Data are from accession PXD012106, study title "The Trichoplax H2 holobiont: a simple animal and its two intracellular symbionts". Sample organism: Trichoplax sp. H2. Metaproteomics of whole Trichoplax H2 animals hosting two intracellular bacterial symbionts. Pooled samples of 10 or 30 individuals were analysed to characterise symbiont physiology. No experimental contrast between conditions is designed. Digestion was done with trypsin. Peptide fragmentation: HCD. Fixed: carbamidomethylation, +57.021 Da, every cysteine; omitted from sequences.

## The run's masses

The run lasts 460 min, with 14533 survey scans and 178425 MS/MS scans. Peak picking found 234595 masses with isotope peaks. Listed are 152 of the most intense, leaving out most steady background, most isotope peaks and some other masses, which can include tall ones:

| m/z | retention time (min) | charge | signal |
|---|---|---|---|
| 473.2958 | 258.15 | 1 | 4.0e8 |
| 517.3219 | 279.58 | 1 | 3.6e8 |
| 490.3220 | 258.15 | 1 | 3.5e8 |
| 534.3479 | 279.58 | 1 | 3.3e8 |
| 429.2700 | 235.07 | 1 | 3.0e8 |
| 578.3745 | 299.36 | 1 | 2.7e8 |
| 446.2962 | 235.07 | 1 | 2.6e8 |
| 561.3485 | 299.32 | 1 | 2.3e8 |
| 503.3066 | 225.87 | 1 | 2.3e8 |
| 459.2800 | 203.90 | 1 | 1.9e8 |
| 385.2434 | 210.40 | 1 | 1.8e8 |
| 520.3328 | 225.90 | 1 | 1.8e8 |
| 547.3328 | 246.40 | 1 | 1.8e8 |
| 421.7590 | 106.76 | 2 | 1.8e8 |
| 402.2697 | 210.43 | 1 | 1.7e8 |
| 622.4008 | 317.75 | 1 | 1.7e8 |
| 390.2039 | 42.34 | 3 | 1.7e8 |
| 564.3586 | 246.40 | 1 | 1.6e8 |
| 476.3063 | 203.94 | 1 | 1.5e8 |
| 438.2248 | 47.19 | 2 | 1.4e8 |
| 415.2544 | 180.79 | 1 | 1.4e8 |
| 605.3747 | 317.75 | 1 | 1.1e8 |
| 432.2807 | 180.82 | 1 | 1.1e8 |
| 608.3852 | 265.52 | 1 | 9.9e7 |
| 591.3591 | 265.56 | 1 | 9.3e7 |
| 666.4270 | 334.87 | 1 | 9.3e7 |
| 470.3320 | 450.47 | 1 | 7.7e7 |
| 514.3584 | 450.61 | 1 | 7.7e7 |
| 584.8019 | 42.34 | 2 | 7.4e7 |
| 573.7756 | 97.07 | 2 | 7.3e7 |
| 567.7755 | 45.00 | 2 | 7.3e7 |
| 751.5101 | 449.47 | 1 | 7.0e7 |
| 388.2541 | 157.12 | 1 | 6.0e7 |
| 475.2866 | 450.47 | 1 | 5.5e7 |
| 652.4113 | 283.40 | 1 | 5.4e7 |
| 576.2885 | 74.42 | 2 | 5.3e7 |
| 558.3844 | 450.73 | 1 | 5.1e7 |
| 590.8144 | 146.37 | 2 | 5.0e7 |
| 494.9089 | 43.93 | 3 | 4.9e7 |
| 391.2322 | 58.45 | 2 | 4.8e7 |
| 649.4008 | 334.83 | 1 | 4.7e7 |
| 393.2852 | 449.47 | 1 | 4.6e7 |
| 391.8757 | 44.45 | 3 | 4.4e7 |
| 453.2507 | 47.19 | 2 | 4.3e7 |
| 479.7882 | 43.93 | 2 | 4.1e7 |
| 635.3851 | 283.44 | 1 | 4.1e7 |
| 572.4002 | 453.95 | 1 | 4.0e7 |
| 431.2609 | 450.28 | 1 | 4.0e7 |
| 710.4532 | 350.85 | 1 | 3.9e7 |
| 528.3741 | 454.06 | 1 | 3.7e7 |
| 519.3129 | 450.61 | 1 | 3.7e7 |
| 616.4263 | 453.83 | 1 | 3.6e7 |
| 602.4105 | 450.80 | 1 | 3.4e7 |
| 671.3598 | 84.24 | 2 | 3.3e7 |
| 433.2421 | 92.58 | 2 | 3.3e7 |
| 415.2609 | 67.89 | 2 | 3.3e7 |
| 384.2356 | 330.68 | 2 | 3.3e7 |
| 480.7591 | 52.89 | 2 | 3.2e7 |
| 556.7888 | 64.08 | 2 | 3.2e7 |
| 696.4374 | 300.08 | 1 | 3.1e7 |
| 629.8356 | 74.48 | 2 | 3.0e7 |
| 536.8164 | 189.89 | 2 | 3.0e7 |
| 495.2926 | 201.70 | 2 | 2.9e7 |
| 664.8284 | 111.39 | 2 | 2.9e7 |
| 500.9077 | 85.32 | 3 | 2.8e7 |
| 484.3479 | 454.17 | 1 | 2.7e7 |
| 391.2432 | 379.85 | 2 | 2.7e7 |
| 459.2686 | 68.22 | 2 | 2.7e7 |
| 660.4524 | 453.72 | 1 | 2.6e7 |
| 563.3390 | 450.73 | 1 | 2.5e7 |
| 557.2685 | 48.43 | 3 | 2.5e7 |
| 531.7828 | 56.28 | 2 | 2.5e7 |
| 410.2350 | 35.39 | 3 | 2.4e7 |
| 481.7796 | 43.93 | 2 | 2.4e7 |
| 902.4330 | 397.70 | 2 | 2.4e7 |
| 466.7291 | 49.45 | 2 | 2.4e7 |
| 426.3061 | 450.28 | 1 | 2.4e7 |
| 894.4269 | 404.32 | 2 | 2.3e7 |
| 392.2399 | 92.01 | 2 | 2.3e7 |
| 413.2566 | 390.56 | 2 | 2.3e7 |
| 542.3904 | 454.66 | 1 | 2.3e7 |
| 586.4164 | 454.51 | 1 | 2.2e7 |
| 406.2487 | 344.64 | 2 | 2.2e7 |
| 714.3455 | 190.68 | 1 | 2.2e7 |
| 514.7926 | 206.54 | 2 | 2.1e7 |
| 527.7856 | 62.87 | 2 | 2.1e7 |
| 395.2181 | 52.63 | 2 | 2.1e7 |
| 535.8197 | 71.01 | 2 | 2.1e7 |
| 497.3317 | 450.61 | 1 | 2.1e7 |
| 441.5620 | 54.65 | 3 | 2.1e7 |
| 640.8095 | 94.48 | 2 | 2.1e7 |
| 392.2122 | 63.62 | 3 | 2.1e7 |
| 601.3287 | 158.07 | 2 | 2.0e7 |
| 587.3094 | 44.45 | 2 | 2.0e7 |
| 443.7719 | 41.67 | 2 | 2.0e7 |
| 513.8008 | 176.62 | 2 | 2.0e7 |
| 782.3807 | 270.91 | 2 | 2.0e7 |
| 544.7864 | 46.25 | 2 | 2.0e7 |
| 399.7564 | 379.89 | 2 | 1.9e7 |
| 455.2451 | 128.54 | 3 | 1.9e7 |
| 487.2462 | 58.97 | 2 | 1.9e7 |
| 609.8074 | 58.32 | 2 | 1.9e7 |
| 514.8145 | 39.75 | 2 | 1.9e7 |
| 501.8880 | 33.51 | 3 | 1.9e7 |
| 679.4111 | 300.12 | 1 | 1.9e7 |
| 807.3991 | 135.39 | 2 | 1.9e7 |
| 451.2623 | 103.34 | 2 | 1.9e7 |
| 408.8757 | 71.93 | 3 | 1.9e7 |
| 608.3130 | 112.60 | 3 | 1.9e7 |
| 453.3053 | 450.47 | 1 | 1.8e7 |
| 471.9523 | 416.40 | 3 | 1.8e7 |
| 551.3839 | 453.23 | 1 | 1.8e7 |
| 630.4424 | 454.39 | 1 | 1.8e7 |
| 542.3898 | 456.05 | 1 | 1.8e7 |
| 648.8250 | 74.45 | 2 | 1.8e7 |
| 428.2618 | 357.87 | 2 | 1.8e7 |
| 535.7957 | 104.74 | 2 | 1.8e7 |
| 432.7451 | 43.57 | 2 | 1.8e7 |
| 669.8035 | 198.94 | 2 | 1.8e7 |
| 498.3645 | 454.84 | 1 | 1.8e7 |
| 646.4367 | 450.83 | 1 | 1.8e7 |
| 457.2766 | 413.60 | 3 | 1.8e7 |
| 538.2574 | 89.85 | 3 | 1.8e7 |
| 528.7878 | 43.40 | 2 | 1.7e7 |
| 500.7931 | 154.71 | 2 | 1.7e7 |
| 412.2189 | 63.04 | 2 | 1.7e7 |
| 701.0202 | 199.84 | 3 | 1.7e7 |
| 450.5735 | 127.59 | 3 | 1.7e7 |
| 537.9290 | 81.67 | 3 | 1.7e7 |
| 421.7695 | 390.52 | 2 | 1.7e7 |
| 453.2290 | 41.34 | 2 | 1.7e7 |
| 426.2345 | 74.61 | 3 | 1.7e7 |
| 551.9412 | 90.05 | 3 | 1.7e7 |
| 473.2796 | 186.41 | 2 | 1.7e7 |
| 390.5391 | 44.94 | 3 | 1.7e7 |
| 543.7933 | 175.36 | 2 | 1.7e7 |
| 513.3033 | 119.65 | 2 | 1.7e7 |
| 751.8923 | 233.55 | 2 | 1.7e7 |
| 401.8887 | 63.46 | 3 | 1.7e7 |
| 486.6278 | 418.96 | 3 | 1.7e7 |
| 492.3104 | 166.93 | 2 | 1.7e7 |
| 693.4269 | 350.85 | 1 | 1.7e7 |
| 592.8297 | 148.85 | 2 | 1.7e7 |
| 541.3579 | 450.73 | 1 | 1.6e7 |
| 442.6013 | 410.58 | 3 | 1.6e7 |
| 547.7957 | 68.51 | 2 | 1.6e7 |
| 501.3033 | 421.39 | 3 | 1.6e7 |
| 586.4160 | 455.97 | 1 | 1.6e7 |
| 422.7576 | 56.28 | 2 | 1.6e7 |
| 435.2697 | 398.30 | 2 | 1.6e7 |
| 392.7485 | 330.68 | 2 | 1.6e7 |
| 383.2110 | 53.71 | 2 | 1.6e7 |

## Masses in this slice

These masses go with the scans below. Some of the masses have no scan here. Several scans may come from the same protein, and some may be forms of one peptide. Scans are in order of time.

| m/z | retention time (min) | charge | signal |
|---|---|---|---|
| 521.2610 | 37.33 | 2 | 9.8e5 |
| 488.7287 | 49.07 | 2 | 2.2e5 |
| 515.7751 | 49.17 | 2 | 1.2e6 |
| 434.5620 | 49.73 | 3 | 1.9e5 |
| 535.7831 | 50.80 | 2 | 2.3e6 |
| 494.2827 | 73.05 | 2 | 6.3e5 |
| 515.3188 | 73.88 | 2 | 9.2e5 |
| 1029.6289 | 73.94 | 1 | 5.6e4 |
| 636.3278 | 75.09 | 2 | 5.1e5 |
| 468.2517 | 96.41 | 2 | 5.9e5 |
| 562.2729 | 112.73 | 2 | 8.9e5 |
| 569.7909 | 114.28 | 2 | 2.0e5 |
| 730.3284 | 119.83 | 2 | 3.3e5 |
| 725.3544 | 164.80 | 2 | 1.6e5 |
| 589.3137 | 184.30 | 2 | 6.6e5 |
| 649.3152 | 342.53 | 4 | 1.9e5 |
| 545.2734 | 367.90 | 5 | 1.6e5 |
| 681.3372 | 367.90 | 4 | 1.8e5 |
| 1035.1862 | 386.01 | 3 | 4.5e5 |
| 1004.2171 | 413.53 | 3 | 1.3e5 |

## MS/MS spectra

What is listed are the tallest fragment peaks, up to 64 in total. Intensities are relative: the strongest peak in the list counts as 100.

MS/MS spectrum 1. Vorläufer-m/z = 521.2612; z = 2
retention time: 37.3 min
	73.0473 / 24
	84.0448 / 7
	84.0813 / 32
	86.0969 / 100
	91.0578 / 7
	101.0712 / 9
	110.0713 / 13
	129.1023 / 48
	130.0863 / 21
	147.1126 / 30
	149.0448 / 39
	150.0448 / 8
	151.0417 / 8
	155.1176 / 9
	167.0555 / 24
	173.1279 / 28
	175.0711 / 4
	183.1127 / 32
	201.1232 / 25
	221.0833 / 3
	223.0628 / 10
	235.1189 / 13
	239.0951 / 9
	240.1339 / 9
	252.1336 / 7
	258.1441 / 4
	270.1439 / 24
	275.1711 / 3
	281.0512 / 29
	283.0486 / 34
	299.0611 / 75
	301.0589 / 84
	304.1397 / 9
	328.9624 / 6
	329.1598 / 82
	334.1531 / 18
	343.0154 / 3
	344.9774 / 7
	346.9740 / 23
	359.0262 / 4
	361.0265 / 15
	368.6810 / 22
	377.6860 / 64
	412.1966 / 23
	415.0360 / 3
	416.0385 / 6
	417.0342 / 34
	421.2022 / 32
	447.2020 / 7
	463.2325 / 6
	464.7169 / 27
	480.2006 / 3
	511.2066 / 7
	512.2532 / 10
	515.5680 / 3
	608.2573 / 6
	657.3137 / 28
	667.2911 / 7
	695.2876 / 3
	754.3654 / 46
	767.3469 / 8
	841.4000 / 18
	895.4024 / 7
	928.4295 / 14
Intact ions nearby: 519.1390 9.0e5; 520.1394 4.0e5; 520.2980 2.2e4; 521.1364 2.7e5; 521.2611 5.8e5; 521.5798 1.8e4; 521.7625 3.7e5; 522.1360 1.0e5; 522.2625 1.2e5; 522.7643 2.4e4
Matched peaks:
147.11	y1
275.17	y2
463.23	y4
657.31	y6
329.16	y6++
754.37	y7
377.69	y7++
841.40	y8
421.20	y8++
928.43	y9
464.72	y9++
201.12	b2
767.35	b8
895.40	b9
129.10	y1-H2O
130.09	y1-NH3
258.14	y2-NH3
412.20	y8-H2O++
183.11	b2-H2O
270.14	b3-H2O
173.13	a2
512.25	precursor-H2O++
175.07	internal SS
235.12	internal PH
480.20	internal PHGGM
608.26	internal PHGGMQ
84.04	imm(Q-NH3)
84.08	imm(K-NH3)
86.10	imm(L/I)
101.07	imm(Q)
110.07	imm(H)
Candidate peptides:
1. LSSPHGGMQK, 99%

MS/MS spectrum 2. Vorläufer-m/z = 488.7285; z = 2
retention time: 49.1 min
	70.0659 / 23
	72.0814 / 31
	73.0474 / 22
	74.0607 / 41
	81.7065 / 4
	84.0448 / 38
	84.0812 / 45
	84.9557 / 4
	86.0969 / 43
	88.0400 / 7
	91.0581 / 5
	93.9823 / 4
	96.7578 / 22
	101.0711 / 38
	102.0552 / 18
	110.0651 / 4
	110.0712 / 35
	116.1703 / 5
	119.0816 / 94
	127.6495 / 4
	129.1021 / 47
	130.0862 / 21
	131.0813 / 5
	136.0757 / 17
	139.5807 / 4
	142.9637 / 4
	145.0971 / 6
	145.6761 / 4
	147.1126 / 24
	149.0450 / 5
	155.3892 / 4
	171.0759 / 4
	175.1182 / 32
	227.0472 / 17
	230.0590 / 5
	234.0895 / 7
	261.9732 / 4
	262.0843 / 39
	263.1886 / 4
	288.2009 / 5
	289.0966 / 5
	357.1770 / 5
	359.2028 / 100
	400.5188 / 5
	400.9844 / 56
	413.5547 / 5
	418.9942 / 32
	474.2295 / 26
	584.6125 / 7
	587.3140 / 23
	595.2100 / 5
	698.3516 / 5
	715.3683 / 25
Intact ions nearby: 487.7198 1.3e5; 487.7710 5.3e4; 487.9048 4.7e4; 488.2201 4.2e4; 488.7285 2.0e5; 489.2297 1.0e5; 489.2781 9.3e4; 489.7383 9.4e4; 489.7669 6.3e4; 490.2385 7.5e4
Matched peaks:
175.12	y1
359.20	y3
474.23	y4
587.31	y5
715.37	y6
262.08	b2
74.06	a1
234.09	a2
357.18	internal QLD
70.07	imm(P)
84.04	imm(Q-NH3)
86.10	imm(L/I)
88.04	imm(D)
101.07	imm(Q)
Candidate peptides:
1. TCQLDPSR, 99%

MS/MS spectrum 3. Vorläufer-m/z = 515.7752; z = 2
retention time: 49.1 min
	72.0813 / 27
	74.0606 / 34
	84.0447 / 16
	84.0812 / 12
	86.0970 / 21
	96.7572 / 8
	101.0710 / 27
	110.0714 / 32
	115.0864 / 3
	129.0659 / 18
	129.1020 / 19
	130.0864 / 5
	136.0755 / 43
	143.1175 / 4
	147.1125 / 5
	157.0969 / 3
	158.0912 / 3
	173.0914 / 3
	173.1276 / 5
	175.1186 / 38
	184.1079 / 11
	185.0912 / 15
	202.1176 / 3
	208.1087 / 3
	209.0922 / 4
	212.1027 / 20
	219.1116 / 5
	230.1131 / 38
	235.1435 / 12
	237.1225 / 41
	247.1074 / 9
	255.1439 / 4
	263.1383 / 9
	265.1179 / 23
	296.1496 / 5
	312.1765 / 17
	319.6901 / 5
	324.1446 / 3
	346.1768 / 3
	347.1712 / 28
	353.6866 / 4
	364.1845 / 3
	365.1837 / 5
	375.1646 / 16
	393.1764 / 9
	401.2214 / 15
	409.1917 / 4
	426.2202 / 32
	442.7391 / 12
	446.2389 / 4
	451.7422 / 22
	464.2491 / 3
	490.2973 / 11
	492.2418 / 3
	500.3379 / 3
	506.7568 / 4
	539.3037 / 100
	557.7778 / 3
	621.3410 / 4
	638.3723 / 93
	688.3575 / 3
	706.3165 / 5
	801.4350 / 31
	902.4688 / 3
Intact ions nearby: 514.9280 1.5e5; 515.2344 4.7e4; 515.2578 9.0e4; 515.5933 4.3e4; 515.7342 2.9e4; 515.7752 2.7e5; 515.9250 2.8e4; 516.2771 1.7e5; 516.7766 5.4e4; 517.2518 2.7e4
Matched peaks:
175.12	y1
312.18	y2
426.22	y3
539.30	y4
638.37	y5
319.69	y5++
801.44	y6
401.22	y6++
451.74	y7++
129.07	b2
230.11	b3
393.18	b4
492.24	b5
158.09	y1-NH3
409.19	y3-NH3
621.34	y5-NH3
442.74	y7-H2O++
212.10	b3-H2O
375.16	b4-H2O
101.07	a2
202.12	a3
365.18	a4
464.25	a5
173.09	internal AT
235.14	internal YV-CO
237.12	internal TY-CO
247.11	internal TY-H2O
263.14	internal YV
265.12	internal TY
346.18	internal TYV-H2O
364.18	internal TYV
72.08	imm(V)
74.06	imm(T)
86.10	imm(L/I)
110.07	imm(H)
136.08	imm(Y)
Candidate peptides:
1. GATYVINHR, 99%

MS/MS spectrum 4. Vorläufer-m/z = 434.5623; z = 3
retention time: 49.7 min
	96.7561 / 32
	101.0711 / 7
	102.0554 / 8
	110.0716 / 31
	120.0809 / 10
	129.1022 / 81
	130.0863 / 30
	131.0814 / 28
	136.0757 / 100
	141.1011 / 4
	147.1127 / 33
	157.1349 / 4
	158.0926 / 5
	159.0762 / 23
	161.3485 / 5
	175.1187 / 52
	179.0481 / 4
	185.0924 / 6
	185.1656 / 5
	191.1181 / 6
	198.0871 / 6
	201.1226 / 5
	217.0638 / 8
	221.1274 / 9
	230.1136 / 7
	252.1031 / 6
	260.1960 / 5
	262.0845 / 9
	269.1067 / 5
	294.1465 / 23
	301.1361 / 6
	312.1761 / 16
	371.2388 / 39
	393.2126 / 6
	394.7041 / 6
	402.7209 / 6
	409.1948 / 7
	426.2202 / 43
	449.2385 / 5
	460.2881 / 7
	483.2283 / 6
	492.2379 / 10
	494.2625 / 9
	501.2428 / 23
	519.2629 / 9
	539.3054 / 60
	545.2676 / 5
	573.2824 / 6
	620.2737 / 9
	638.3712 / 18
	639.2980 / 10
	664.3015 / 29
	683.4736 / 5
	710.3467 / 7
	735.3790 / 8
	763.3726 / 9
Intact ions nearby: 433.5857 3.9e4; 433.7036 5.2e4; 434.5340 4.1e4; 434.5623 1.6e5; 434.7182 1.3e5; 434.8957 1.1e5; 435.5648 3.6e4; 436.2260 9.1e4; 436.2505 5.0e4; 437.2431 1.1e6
Relative to scan 3, this peptide measures about 271.13 Da heavier. The peaks in common include scan 3's y1, y2, y3, y4 and y5. Moved by the same mass: that scan's b3 to 501.24 (b5 here), b4 to 664.30 (b6 here), b5 to 763.37 (b7 here).
Matched peaks:
175.12	y1
312.18	y2
426.22	y3
539.31	y4
638.37	y5
501.24	b5
664.30	b6
763.37	b7
158.09	y1-NH3
409.19	y3-NH3
483.23	b5-H2O
735.38	a7
230.11	internal GAT
110.07	imm(H)
136.08	imm(Y)
Candidate peptides:
1. DRGATYVINHR, 99%

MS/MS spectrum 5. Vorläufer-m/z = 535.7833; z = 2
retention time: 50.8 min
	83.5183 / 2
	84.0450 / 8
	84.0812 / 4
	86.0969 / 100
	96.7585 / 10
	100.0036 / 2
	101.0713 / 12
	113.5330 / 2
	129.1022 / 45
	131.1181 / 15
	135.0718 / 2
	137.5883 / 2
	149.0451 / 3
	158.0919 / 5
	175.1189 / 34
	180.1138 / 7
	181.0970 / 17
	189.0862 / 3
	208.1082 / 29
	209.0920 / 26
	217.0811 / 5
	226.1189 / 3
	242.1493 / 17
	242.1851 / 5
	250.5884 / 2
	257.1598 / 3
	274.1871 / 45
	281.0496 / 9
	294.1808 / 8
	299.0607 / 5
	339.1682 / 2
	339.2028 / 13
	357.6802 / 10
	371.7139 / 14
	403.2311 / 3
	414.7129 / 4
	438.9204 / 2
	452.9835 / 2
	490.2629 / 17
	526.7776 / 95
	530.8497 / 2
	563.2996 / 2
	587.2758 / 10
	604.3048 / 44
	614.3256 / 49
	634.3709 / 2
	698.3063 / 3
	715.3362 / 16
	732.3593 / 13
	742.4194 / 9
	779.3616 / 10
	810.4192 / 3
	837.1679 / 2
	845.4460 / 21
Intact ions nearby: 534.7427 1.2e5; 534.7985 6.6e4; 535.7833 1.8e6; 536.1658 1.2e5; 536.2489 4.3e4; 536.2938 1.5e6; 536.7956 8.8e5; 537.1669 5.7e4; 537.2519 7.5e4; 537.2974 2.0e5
Matched peaks:
175.12	y1
274.19	y2
403.23	y3
490.26	y4
604.30	y5
732.36	y6
845.45	y7
226.12	b2
339.20	b3
158.09	y1-NH3
257.16	y2-NH3
587.28	y5-NH3
715.34	y6-NH3
357.68	y6-H2O++
414.71	y7-NH3++
208.11	b2-H2O
209.09	b2-NH3
563.30	b5-H2O
779.36	b7-H2O
101.07	a1
526.78	precursor-H2O++
189.09	internal SE-CO
217.08	internal SE
242.15	internal LQ
84.05	imm(E-H2O)
86.10	imm(L/I)
Candidate peptides:
1. QPLQNSEVR, 99%

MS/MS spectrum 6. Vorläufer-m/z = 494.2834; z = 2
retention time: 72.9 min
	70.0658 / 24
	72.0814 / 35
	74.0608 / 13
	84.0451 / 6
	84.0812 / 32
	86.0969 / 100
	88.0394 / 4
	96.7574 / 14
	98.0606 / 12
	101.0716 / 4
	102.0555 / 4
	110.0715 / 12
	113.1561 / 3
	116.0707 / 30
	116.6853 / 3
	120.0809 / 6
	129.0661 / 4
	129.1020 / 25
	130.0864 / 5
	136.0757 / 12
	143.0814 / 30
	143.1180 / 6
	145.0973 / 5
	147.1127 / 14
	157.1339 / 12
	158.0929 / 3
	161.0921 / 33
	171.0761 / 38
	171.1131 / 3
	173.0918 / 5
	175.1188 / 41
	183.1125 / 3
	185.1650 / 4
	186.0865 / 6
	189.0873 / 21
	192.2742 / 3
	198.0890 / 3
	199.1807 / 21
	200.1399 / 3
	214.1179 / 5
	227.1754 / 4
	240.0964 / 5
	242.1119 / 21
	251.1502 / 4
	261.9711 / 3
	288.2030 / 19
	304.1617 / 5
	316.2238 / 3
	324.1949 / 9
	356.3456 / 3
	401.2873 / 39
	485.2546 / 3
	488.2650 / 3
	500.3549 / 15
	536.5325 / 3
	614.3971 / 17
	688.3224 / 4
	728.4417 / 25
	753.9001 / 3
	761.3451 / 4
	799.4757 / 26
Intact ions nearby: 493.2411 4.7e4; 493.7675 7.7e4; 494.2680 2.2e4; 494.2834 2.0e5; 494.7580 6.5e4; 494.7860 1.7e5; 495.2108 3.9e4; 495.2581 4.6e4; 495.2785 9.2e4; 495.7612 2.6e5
Matched peaks:
175.12	y1
288.20	y2
401.29	y3
500.35	y4
614.40	y5
728.44	y6
799.48	y7
189.09	b2
158.09	y1-NH3
171.08	b2-H2O
242.11	b3-H2O
161.09	a2
145.10	internal TA-CO
173.09	internal TA
186.09	internal AN
199.18	internal II-CO
214.12	internal NV
227.18	internal II
72.08	imm(V)
74.06	imm(T)
86.10	imm(L/I)
Candidate peptides:
1. STANNVIIR, 99%

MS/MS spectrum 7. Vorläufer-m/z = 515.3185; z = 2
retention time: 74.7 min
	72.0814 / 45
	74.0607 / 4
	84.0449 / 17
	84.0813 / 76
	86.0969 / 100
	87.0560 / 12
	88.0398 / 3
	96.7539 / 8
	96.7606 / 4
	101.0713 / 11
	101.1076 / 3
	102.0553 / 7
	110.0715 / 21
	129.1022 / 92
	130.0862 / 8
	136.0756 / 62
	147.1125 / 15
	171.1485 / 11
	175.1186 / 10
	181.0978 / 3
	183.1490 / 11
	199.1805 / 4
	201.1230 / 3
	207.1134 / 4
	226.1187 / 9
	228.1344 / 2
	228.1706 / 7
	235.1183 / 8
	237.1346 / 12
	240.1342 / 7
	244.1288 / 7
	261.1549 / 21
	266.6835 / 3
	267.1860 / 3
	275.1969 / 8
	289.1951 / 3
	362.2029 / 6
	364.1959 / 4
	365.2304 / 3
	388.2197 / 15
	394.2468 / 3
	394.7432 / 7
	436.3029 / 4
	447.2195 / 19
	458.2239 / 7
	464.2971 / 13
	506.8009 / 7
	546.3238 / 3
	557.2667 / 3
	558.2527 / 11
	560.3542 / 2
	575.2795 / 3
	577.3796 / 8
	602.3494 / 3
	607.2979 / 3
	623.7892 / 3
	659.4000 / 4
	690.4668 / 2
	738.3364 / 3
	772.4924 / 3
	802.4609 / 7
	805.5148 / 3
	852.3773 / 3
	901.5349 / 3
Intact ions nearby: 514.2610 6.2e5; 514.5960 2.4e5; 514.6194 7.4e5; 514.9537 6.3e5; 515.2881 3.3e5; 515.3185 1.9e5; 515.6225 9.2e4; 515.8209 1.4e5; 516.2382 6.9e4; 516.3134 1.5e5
Matched peaks:
147.11	y1
261.15	y2
362.20	y3
546.32	y5
772.49	y7
901.53	y8
129.10	y1-H2O
130.09	y1-NH3
244.13	y2-NH3
240.13	b2-H2O
101.11	a1
506.80	precursor-NH3++
74.06	imm(T)
84.04	imm(E-H2O)
84.08	imm(K-NH3)
86.10	imm(L/I)
87.06	imm(N)
102.06	imm(E)
Candidate peptides:
1. KEILAITNK, 99%
Likely also present: KVHVILNYQGENK (3+, m/z 514.62): b2 228.17, b3 365.23, y4 447.22, b4 464.30, y5 575.28, b5 577.38, b6 690.47, y6 738.34, y7 852.38

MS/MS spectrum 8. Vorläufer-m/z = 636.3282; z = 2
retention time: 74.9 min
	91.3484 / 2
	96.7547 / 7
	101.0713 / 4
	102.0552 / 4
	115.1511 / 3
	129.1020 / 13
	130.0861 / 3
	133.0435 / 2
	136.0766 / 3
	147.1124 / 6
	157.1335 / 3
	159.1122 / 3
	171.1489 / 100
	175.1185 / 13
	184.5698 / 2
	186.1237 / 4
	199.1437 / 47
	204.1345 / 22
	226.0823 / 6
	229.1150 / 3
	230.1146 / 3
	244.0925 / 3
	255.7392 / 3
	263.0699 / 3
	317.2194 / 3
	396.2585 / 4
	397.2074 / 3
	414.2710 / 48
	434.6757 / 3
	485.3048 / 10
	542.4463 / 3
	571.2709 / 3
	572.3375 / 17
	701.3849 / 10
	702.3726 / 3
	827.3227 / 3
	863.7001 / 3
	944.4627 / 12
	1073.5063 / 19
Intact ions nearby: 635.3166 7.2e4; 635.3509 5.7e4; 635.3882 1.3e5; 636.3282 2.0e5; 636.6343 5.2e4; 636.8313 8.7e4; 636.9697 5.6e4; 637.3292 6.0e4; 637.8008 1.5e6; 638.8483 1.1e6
Matched peaks:
147.11	y1
204.13	y2
317.22	y3
414.27	y4
485.30	y5
572.34	y6
701.38	y7
944.46	y9
1073.51	y10
199.14	b2
571.27	b5
129.10	y1-H2O
130.09	y1-NH3
186.12	y2-H2O
396.26	y4-H2O
171.15	a2
226.08	internal EN-H2O
244.09	internal EN
102.06	imm(E)
Candidate peptides:
1. VVENEESAPLGK, 99%

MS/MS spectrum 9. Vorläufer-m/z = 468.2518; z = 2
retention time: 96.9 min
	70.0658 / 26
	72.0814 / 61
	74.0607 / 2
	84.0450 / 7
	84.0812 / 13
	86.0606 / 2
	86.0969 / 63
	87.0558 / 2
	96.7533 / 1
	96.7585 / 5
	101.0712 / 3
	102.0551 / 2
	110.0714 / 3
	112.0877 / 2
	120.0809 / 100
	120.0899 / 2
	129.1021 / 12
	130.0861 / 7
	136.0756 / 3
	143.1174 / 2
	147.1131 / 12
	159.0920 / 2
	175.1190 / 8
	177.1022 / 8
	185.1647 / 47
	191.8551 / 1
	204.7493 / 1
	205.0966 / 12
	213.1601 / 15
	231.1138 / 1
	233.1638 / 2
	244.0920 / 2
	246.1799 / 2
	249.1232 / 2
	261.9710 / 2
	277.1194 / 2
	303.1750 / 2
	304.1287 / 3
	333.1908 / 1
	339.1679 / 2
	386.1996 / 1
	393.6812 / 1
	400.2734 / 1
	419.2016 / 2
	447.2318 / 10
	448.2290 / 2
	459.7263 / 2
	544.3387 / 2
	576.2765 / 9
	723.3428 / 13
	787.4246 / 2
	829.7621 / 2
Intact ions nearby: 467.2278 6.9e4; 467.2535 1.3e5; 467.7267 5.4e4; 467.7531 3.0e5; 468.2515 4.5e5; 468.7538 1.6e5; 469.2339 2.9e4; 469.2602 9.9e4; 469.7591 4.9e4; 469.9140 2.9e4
Matched peaks:
175.12	y1
333.19	y3
447.23	y4
576.28	y5
723.34	y6
213.16	b2
185.16	a2
244.09	internal EN
249.12	internal FE-CO
277.12	internal FE
72.08	imm(V)
74.06	imm(T)
84.05	imm(E-H2O)
86.10	imm(L/I)
87.06	imm(N)
102.06	imm(E)
112.09	imm(R-NH3)
120.08	imm(F)
Candidate peptides:
1. VLFENTGR, 98%

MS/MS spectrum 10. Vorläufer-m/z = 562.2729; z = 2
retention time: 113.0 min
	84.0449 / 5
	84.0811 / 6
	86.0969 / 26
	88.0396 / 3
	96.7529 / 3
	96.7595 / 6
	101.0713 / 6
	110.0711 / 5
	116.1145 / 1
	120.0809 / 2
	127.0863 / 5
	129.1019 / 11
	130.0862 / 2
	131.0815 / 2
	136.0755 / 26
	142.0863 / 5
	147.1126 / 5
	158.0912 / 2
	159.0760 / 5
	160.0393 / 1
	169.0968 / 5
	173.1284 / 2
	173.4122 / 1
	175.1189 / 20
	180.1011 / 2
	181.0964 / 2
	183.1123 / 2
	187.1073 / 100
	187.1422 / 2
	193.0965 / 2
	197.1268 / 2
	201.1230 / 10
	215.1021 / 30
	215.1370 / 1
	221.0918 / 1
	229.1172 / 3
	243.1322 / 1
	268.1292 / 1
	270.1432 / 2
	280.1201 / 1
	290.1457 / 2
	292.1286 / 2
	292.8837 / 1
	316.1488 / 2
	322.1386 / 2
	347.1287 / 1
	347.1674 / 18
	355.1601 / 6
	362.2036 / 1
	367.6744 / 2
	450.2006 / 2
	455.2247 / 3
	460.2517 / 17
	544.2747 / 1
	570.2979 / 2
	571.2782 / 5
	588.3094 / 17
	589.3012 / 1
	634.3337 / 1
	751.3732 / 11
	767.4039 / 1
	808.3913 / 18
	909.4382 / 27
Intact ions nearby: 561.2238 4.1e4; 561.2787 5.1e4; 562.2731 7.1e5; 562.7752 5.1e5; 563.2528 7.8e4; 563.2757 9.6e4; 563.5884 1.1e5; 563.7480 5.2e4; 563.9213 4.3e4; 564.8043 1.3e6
Matched peaks:
175.12	y1
290.15	y2
347.17	y3
460.25	y4
588.31	y5
751.37	y6
808.39	y7
909.44	y8
455.22	y8++
215.10	b2
316.15	b3
158.09	y1-NH3
570.30	y5-H2O
571.28	y5-NH3
367.67	y6-NH3++
355.16	b4-H2O
88.04	a1
187.11	a2
131.08	internal TG-CO
159.08	internal TG
173.13	internal VT-CO
183.11	internal VT-H2O
193.10	internal GY-CO
201.12	internal VT
221.09	internal GY
292.13	internal YQ
322.14	internal TGY
450.20	internal TGYQ
84.04	imm(Q-NH3)
86.10	imm(L/I)
101.07	imm(Q)
136.08	imm(Y)
Candidate peptides:
1. DVTGYQIGDR, 99%

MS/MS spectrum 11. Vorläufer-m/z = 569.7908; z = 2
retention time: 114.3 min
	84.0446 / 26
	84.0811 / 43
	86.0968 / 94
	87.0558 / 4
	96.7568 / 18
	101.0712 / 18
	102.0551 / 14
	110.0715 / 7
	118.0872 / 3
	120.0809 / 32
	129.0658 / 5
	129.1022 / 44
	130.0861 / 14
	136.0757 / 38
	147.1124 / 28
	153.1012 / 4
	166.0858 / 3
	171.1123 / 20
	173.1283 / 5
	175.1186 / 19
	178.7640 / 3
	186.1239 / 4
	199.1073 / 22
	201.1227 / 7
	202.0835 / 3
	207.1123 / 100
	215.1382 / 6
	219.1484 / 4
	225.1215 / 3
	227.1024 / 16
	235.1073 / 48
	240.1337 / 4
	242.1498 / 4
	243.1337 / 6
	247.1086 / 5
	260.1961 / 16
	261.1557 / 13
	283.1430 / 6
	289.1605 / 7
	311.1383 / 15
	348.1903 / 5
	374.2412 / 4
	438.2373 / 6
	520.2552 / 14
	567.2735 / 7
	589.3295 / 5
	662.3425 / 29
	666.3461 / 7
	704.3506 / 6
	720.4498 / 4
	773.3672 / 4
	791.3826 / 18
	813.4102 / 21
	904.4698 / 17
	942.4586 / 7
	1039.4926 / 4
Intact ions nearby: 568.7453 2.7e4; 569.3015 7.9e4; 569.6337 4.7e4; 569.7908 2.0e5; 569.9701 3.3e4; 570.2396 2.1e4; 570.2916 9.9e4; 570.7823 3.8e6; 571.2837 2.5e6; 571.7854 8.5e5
Matched peaks:
147.11	y1
261.16	y2
374.24	y3
662.34	y7
791.38	y8
904.47	y9
235.11	b2
348.19	b3
129.10	y1-H2O
130.09	y1-NH3
773.37	y8-H2O
207.11	a2
173.13	internal SI-CO
201.12	internal SI
202.08	internal GSG
215.14	internal LE-CO
225.12	internal LE-H2O
243.13	internal LE
84.04	imm(E-H2O)
84.08	imm(K-NH3)
86.10	imm(L/I)
87.06	imm(N)
102.06	imm(E)
120.08	imm(F)
Candidate peptides:
1. SFLEGSGSINK, 99%
Likely also present: TPEFVEYQK (2+, m/z 570.78): b2 199.11, y4 567.27, y5 666.35, y6 813.41, y7 942.46

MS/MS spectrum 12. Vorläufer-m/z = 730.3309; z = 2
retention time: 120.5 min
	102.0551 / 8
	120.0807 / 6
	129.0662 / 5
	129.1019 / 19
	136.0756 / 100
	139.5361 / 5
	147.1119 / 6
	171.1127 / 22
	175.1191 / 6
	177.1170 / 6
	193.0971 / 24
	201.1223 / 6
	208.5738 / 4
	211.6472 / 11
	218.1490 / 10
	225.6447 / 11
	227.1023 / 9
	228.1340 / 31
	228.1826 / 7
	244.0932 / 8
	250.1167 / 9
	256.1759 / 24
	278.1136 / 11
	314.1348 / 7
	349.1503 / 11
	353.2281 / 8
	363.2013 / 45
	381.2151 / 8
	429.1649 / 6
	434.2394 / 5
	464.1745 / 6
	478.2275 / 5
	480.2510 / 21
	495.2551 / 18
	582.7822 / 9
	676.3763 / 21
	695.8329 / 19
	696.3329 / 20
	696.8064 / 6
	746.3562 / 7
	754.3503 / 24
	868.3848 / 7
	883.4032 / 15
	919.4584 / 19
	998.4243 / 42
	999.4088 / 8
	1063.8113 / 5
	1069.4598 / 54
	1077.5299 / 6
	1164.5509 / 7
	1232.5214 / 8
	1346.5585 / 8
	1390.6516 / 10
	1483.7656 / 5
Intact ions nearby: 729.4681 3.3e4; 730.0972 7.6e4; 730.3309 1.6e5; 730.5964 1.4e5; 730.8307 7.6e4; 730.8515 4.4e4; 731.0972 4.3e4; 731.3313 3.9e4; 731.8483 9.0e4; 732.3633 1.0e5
Matched peaks:
147.11	y1
218.15	y2
381.22	y3
495.26	y4
754.35	y6
883.40	y7
998.42	y8
1069.46	y9
1232.52	y10
1346.56	y12
171.11	b2
228.13	b3
129.10	y1-H2O
201.12	y2-NH3
363.20	y3-H2O
478.23	y4-NH3
250.12	internal NY-CO
278.11	internal NY
349.15	internal NYA
102.06	imm(E)
136.08	imm(Y)
Candidate peptides:
1. LGGYADECVNYAK, 99%

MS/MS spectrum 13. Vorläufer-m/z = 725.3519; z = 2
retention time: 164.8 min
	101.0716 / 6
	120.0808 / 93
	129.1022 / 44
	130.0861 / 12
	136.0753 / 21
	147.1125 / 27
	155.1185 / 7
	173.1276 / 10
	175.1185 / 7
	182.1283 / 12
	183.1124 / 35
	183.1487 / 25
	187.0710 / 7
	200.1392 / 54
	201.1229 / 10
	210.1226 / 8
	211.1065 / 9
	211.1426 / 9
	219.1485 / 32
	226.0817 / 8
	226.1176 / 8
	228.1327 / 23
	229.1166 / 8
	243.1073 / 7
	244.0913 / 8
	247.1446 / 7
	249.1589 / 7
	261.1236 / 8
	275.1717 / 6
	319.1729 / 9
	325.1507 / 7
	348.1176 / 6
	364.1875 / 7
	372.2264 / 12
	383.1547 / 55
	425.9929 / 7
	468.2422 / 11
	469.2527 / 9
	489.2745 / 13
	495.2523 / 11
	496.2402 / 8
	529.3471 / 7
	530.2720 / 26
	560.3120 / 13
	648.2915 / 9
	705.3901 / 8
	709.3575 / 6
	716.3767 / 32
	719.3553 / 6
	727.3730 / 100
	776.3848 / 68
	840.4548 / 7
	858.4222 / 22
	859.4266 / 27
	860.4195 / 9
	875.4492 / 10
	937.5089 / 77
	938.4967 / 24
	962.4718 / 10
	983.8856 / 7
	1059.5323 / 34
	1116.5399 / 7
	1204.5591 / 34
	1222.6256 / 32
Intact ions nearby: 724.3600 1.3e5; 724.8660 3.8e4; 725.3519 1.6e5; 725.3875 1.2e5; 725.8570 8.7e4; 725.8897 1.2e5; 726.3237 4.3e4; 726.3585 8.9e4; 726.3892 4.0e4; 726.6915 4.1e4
Matched peaks:
175.12	y1
319.17	y3
489.27	y5
560.31	y6
776.38	y8
875.45	y9
962.47	y10
1059.53	y11
530.27	y11++
1116.54	y12
187.07	b2
858.42	y9-NH3
120.08	imm(F)
Candidate peptides:
1. ADFGPSVSEAGLSGR, 99%

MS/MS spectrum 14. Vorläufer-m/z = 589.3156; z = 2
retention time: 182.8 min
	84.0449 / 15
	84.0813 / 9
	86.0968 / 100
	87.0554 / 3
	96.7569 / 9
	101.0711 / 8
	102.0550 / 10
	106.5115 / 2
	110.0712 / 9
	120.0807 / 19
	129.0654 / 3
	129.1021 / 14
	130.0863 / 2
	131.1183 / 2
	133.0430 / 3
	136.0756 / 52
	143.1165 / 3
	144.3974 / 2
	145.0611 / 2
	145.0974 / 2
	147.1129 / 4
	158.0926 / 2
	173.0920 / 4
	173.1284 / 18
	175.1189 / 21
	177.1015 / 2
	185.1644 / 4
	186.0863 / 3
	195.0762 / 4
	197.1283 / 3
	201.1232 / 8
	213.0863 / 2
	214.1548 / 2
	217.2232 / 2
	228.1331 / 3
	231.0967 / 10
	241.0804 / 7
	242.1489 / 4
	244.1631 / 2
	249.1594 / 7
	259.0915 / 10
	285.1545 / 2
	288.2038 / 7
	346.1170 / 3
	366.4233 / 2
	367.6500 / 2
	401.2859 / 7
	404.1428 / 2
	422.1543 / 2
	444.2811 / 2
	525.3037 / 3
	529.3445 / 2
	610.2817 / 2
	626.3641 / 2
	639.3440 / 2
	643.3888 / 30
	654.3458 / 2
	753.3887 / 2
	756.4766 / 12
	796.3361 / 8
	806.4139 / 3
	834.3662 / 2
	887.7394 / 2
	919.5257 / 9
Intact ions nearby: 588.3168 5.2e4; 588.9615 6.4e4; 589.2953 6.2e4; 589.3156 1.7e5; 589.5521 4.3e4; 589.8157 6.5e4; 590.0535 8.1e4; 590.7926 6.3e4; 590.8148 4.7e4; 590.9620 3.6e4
Matched peaks:
175.12	y1
288.20	y2
401.29	y3
529.34	y4
643.39	y5
756.48	y6
919.53	y7
259.09	b2
422.15	b3
158.09	y1-NH3
626.36	y5-NH3
241.08	b2-H2O
404.14	b3-H2O
102.06	a1
231.10	a2
214.15	internal QL-CO
228.13	internal IN
242.15	internal QL
84.04	imm(E-H2O)
86.10	imm(L/I)
87.06	imm(N)
101.07	imm(Q)
136.08	imm(Y)
Candidate peptides:
1. EEYINQLIR, 99%

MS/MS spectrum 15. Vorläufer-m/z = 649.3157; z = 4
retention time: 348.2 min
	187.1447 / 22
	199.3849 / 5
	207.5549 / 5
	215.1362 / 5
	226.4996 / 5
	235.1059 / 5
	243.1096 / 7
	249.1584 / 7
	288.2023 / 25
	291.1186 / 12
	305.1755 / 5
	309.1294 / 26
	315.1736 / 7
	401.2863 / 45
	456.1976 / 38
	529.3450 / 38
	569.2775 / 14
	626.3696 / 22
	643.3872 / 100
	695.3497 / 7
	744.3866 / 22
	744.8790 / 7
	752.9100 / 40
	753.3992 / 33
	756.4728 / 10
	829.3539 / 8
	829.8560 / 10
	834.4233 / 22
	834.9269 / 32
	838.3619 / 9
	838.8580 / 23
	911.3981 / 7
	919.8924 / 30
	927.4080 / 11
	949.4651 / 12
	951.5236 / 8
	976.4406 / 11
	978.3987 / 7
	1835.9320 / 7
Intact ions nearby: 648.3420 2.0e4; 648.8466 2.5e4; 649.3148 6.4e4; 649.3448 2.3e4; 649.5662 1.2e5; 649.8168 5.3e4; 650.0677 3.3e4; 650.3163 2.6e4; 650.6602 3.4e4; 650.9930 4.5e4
Against scan 14, the neutral mass is about 1416.62 Da heavier. Recurring here: scan 14's y2, y3, y4, y5 and y6.
Matched peaks:
288.20	y2
401.29	y3
529.35	y4
643.39	y5
756.47	y6
752.91	y12++
834.42	y13++
309.13	b3
456.20	b4
569.28	b5
927.41	b9
838.36	b15++
919.89	b16++
976.44	b17++
626.37	y5-NH3
744.39	y12-NH3++
291.12	b3-H2O
829.35	b15-H2O++
829.86	b15-NH3++
243.11	internal NQ
834.93	y13++ isotope
Candidate peptides:
1. GNHFIEGGDYGNREEYINQLIR, 99%

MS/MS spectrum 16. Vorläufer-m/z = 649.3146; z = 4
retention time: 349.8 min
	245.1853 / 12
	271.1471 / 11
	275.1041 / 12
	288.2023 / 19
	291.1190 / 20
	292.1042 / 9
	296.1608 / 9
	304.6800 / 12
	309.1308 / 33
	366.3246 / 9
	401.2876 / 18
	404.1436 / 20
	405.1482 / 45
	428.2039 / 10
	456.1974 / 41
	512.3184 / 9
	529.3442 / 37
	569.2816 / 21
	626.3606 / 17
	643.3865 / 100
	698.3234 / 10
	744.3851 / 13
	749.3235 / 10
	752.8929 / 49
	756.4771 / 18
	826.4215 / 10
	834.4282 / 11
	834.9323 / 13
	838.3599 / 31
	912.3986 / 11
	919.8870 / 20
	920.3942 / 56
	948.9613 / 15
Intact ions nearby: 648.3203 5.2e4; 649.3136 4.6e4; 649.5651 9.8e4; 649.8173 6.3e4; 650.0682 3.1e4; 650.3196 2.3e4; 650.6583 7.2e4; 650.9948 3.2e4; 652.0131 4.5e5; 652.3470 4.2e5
The same precursor as scan 15, but 2 min later. The peaks in common include that scan's b16++, y2, y3, y4, y5, y6, y12++ and y13++.
Matched peaks:
288.20	y2
401.29	y3
529.34	y4
643.39	y5
756.48	y6
752.89	y12++
834.43	y13++
948.96	y16++
309.13	b3
456.20	b4
569.28	b5
698.32	b6
838.36	b15++
919.89	b16++
512.32	y4-NH3
626.36	y5-NH3
744.39	y12-NH3++
291.12	b3-H2O
292.10	b3-NH3
428.20	a4
834.93	y13++ isotope
Candidate peptides:
1. GNHFIEGGDYGNREEYINQLIR, 99%

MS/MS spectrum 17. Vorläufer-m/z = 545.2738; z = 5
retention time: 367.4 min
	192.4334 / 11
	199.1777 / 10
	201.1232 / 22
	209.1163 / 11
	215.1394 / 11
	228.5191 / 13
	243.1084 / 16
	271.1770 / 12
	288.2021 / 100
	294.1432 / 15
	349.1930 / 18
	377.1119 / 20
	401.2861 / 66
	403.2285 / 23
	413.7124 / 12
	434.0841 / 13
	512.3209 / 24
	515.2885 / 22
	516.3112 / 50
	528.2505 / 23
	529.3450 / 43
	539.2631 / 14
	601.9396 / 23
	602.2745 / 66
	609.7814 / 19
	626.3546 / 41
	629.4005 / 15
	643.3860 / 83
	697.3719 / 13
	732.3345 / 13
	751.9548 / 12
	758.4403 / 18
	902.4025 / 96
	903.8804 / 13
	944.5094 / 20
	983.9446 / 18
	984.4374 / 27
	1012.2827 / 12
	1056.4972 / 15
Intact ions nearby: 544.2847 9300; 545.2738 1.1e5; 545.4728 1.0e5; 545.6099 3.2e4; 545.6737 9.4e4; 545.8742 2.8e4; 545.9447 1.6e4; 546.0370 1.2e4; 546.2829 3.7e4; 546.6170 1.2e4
Relative to scan 15, this peptide measures about 128.10 Da heavier. Recurring here: scan 15's y2, y3, y4 and y5. Moved by the same mass, divided by the ion's charge: scan 15's b5 to 697.37 (b6 here), b15++ to 902.40 (b16++ here), b16++ to 983.94 (b17++ here).
Matched peaks:
288.20	y2
401.29	y3
529.35	y4
643.39	y5
697.37	b6
349.19	b6++
413.71	b7++
528.25	b10++
609.78	b11++
902.40	b16++
601.94	b16+++
983.94	b17++
271.18	y2-NH3
512.32	y4-NH3
626.35	y5-NH3
243.11	internal NQ
Candidate peptides:
1. KGNHFIEGGDYGNREEYINQLIR, 90%

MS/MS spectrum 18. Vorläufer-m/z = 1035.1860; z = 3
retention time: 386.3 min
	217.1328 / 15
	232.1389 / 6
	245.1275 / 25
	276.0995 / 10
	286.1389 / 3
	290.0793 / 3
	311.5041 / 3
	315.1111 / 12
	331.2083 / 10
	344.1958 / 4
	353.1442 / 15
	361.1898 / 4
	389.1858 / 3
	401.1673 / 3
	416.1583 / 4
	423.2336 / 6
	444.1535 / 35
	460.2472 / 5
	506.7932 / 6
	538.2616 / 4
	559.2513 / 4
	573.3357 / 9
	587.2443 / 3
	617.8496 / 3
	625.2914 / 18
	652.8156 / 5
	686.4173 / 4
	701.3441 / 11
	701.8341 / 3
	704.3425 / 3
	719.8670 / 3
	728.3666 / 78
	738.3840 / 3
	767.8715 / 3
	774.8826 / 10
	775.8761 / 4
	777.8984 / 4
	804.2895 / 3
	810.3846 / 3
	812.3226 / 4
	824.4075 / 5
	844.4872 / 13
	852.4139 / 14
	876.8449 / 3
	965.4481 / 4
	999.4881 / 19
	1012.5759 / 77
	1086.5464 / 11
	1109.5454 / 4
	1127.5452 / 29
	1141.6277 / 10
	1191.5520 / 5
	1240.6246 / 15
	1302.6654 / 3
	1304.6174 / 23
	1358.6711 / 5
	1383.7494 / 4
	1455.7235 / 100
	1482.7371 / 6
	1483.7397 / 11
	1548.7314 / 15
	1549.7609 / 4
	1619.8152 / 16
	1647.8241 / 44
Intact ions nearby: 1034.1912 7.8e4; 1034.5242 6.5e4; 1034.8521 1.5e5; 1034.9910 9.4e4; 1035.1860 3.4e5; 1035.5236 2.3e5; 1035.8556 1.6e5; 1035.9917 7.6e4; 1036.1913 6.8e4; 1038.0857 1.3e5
Matched peaks:
232.14	y2
331.21	y3
460.25	y4
573.34	y5
686.42	y6
844.49	y8
1012.58	y10
506.79	y10++
1141.63	y11
1358.67	y13
1455.72	y14
728.37	y14++
777.90	y15++
276.10	b3
389.19	b4
965.45	b8
1191.55	b10
1304.62	b11
652.82	b11++
701.34	b12++
1548.73	b13
774.88	b13++
1647.82	b14
824.41	b14++
361.19	a4
1619.82	a14
217.13	internal PF-CO
245.13	internal PF
286.14	internal EVG
290.08	internal CE
315.11	internal PGC
344.20	internal PFV
444.15	internal PGCE
Candidate peptides:
1. SMGLYQERPELPFVPGCEPAGTIIEVGR at M+1, 99%

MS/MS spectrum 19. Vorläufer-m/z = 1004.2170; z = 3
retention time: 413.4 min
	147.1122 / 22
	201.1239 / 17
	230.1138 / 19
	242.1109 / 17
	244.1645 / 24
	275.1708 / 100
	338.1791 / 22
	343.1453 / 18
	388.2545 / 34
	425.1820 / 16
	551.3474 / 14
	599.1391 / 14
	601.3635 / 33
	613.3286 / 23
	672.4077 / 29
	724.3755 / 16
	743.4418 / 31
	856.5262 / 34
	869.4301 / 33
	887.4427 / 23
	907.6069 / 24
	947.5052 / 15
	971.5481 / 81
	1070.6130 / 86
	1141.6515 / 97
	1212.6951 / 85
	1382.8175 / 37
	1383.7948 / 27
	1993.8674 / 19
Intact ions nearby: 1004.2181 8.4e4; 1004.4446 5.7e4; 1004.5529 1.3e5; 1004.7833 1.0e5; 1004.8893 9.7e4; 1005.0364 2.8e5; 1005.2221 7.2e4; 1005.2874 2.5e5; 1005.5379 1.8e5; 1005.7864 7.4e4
Matched peaks:
147.11	y1
275.17	y3
388.25	y4
244.16	y5++
601.36	y6
672.41	y7
743.44	y8
856.53	y9
971.55	y10
1070.61	y11
1141.65	y12
1212.70	y13
887.44	b9
201.12	y2-NH3
242.11	b3-H2O
869.43	b9-H2O
230.11	internal TQ
Candidate peptides:
1. ASTQIGETVLVSGAAGSVGLAAVDIAANVIGAK, 90%

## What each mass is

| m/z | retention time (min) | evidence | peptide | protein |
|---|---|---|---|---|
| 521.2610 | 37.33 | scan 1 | LSSPHGGMQK | Large ribosomal subunit protein uL30 (B3SD15) |
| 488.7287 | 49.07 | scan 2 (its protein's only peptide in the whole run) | TCQLDPSR | Acyltransferase (B3RM34) (rests on one peptide) |
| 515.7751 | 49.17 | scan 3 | GATYVINHR | Enoyl reductase (ER) domain-containing protein (B3RLZ5) |
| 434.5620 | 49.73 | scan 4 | DRGATYVINHR | Enoyl reductase (ER) domain-containing protein (B3RLZ5) |
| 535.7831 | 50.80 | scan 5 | QPLQNSEVR | Enoyl reductase (ER) domain-containing protein (B3RLZ5) |
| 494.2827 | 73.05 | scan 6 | STANNVIIR | MHD domain-containing protein (B3S1Q0) |
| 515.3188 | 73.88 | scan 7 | KEILAITNK | a variant or close relative of Enoyl reductase (ER) domain-containing protein (B3RLZ5) |
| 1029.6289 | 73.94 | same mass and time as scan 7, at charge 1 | KEILAITNK | a variant or close relative of Enoyl reductase (ER) domain-containing protein (B3RLZ5) |
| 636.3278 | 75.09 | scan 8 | VVENEESAPLGK | t-SNARE coiled-coil homology domain-containing protein (B3SDZ9) |
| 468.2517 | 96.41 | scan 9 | VLFENTGR | MHD domain-containing protein (B3S1Q0) |
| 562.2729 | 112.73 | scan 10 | DVTGYQIGDR | Enoyl reductase (ER) domain-containing protein (B3RLZ5) |
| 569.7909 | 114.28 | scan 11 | SFLEGSGSINK | t-SNARE coiled-coil homology domain-containing protein (B3SDZ9) |
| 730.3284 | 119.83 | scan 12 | LGGYADECVNYAK | a variant or close relative of Enoyl reductase (ER) domain-containing protein (B3RLZ5) |
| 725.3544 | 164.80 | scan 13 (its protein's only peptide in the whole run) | ADFGPSVSEAGLSGR | RING-type domain-containing protein (B3RIX0) (rests on one peptide) |
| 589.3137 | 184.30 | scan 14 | EEYINQLIR | Large ribosomal subunit protein uL30 (B3SD15) |
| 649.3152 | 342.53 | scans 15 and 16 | GNHFIEGGDYGNREEYINQLIR | Large ribosomal subunit protein uL30 (B3SD15) |
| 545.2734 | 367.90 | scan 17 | KGNHFIEGGDYGNREEYINQLIR | Large ribosomal subunit protein uL30 (B3SD15) |
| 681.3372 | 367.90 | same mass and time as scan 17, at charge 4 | KGNHFIEGGDYGNREEYINQLIR | Large ribosomal subunit protein uL30 (B3SD15) |
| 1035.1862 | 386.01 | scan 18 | SMGLYQERPELPFVPGCEPAGTIIEVGR at M+1 | Enoyl reductase (ER) domain-containing protein (B3RLZ5) |
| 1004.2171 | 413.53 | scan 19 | ASTQIGETVLVSGAAGSVGLAAVDIAANVIGAK | Enoyl reductase (ER) domain-containing protein (B3RLZ5) |

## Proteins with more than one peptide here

- Scans 1, 14, 15, 16 and 17: 4 peptides of Large ribosomal subunit protein uL30 (TRIADDRAFT_36785, B3SD15, Trichoplax adhaerens). These scans cover residues 210-242 of its 245 residues.
- Scans 3, 4, 5, 7, 10, 12, 18 and 19: 8 peptides of Enoyl reductase (ER) domain-containing protein (TRIADDRAFT_52178, B3RLZ5, Trichoplax adhaerens) or of its close relatives.
- Scans 6 and 9: 2 peptides of MHD domain-containing protein (TRIADDRAFT_50452, B3S1Q0, Trichoplax adhaerens). These scans cover residues 218-225 and 305-313 of its 423 residues.
- Scans 8 and 11: 2 peptides of t-SNARE coiled-coil homology domain-containing protein (TRIADDRAFT_62502, B3SDZ9, Trichoplax adhaerens). These scans cover residues 46-57 and 268-278 of its 468 residues.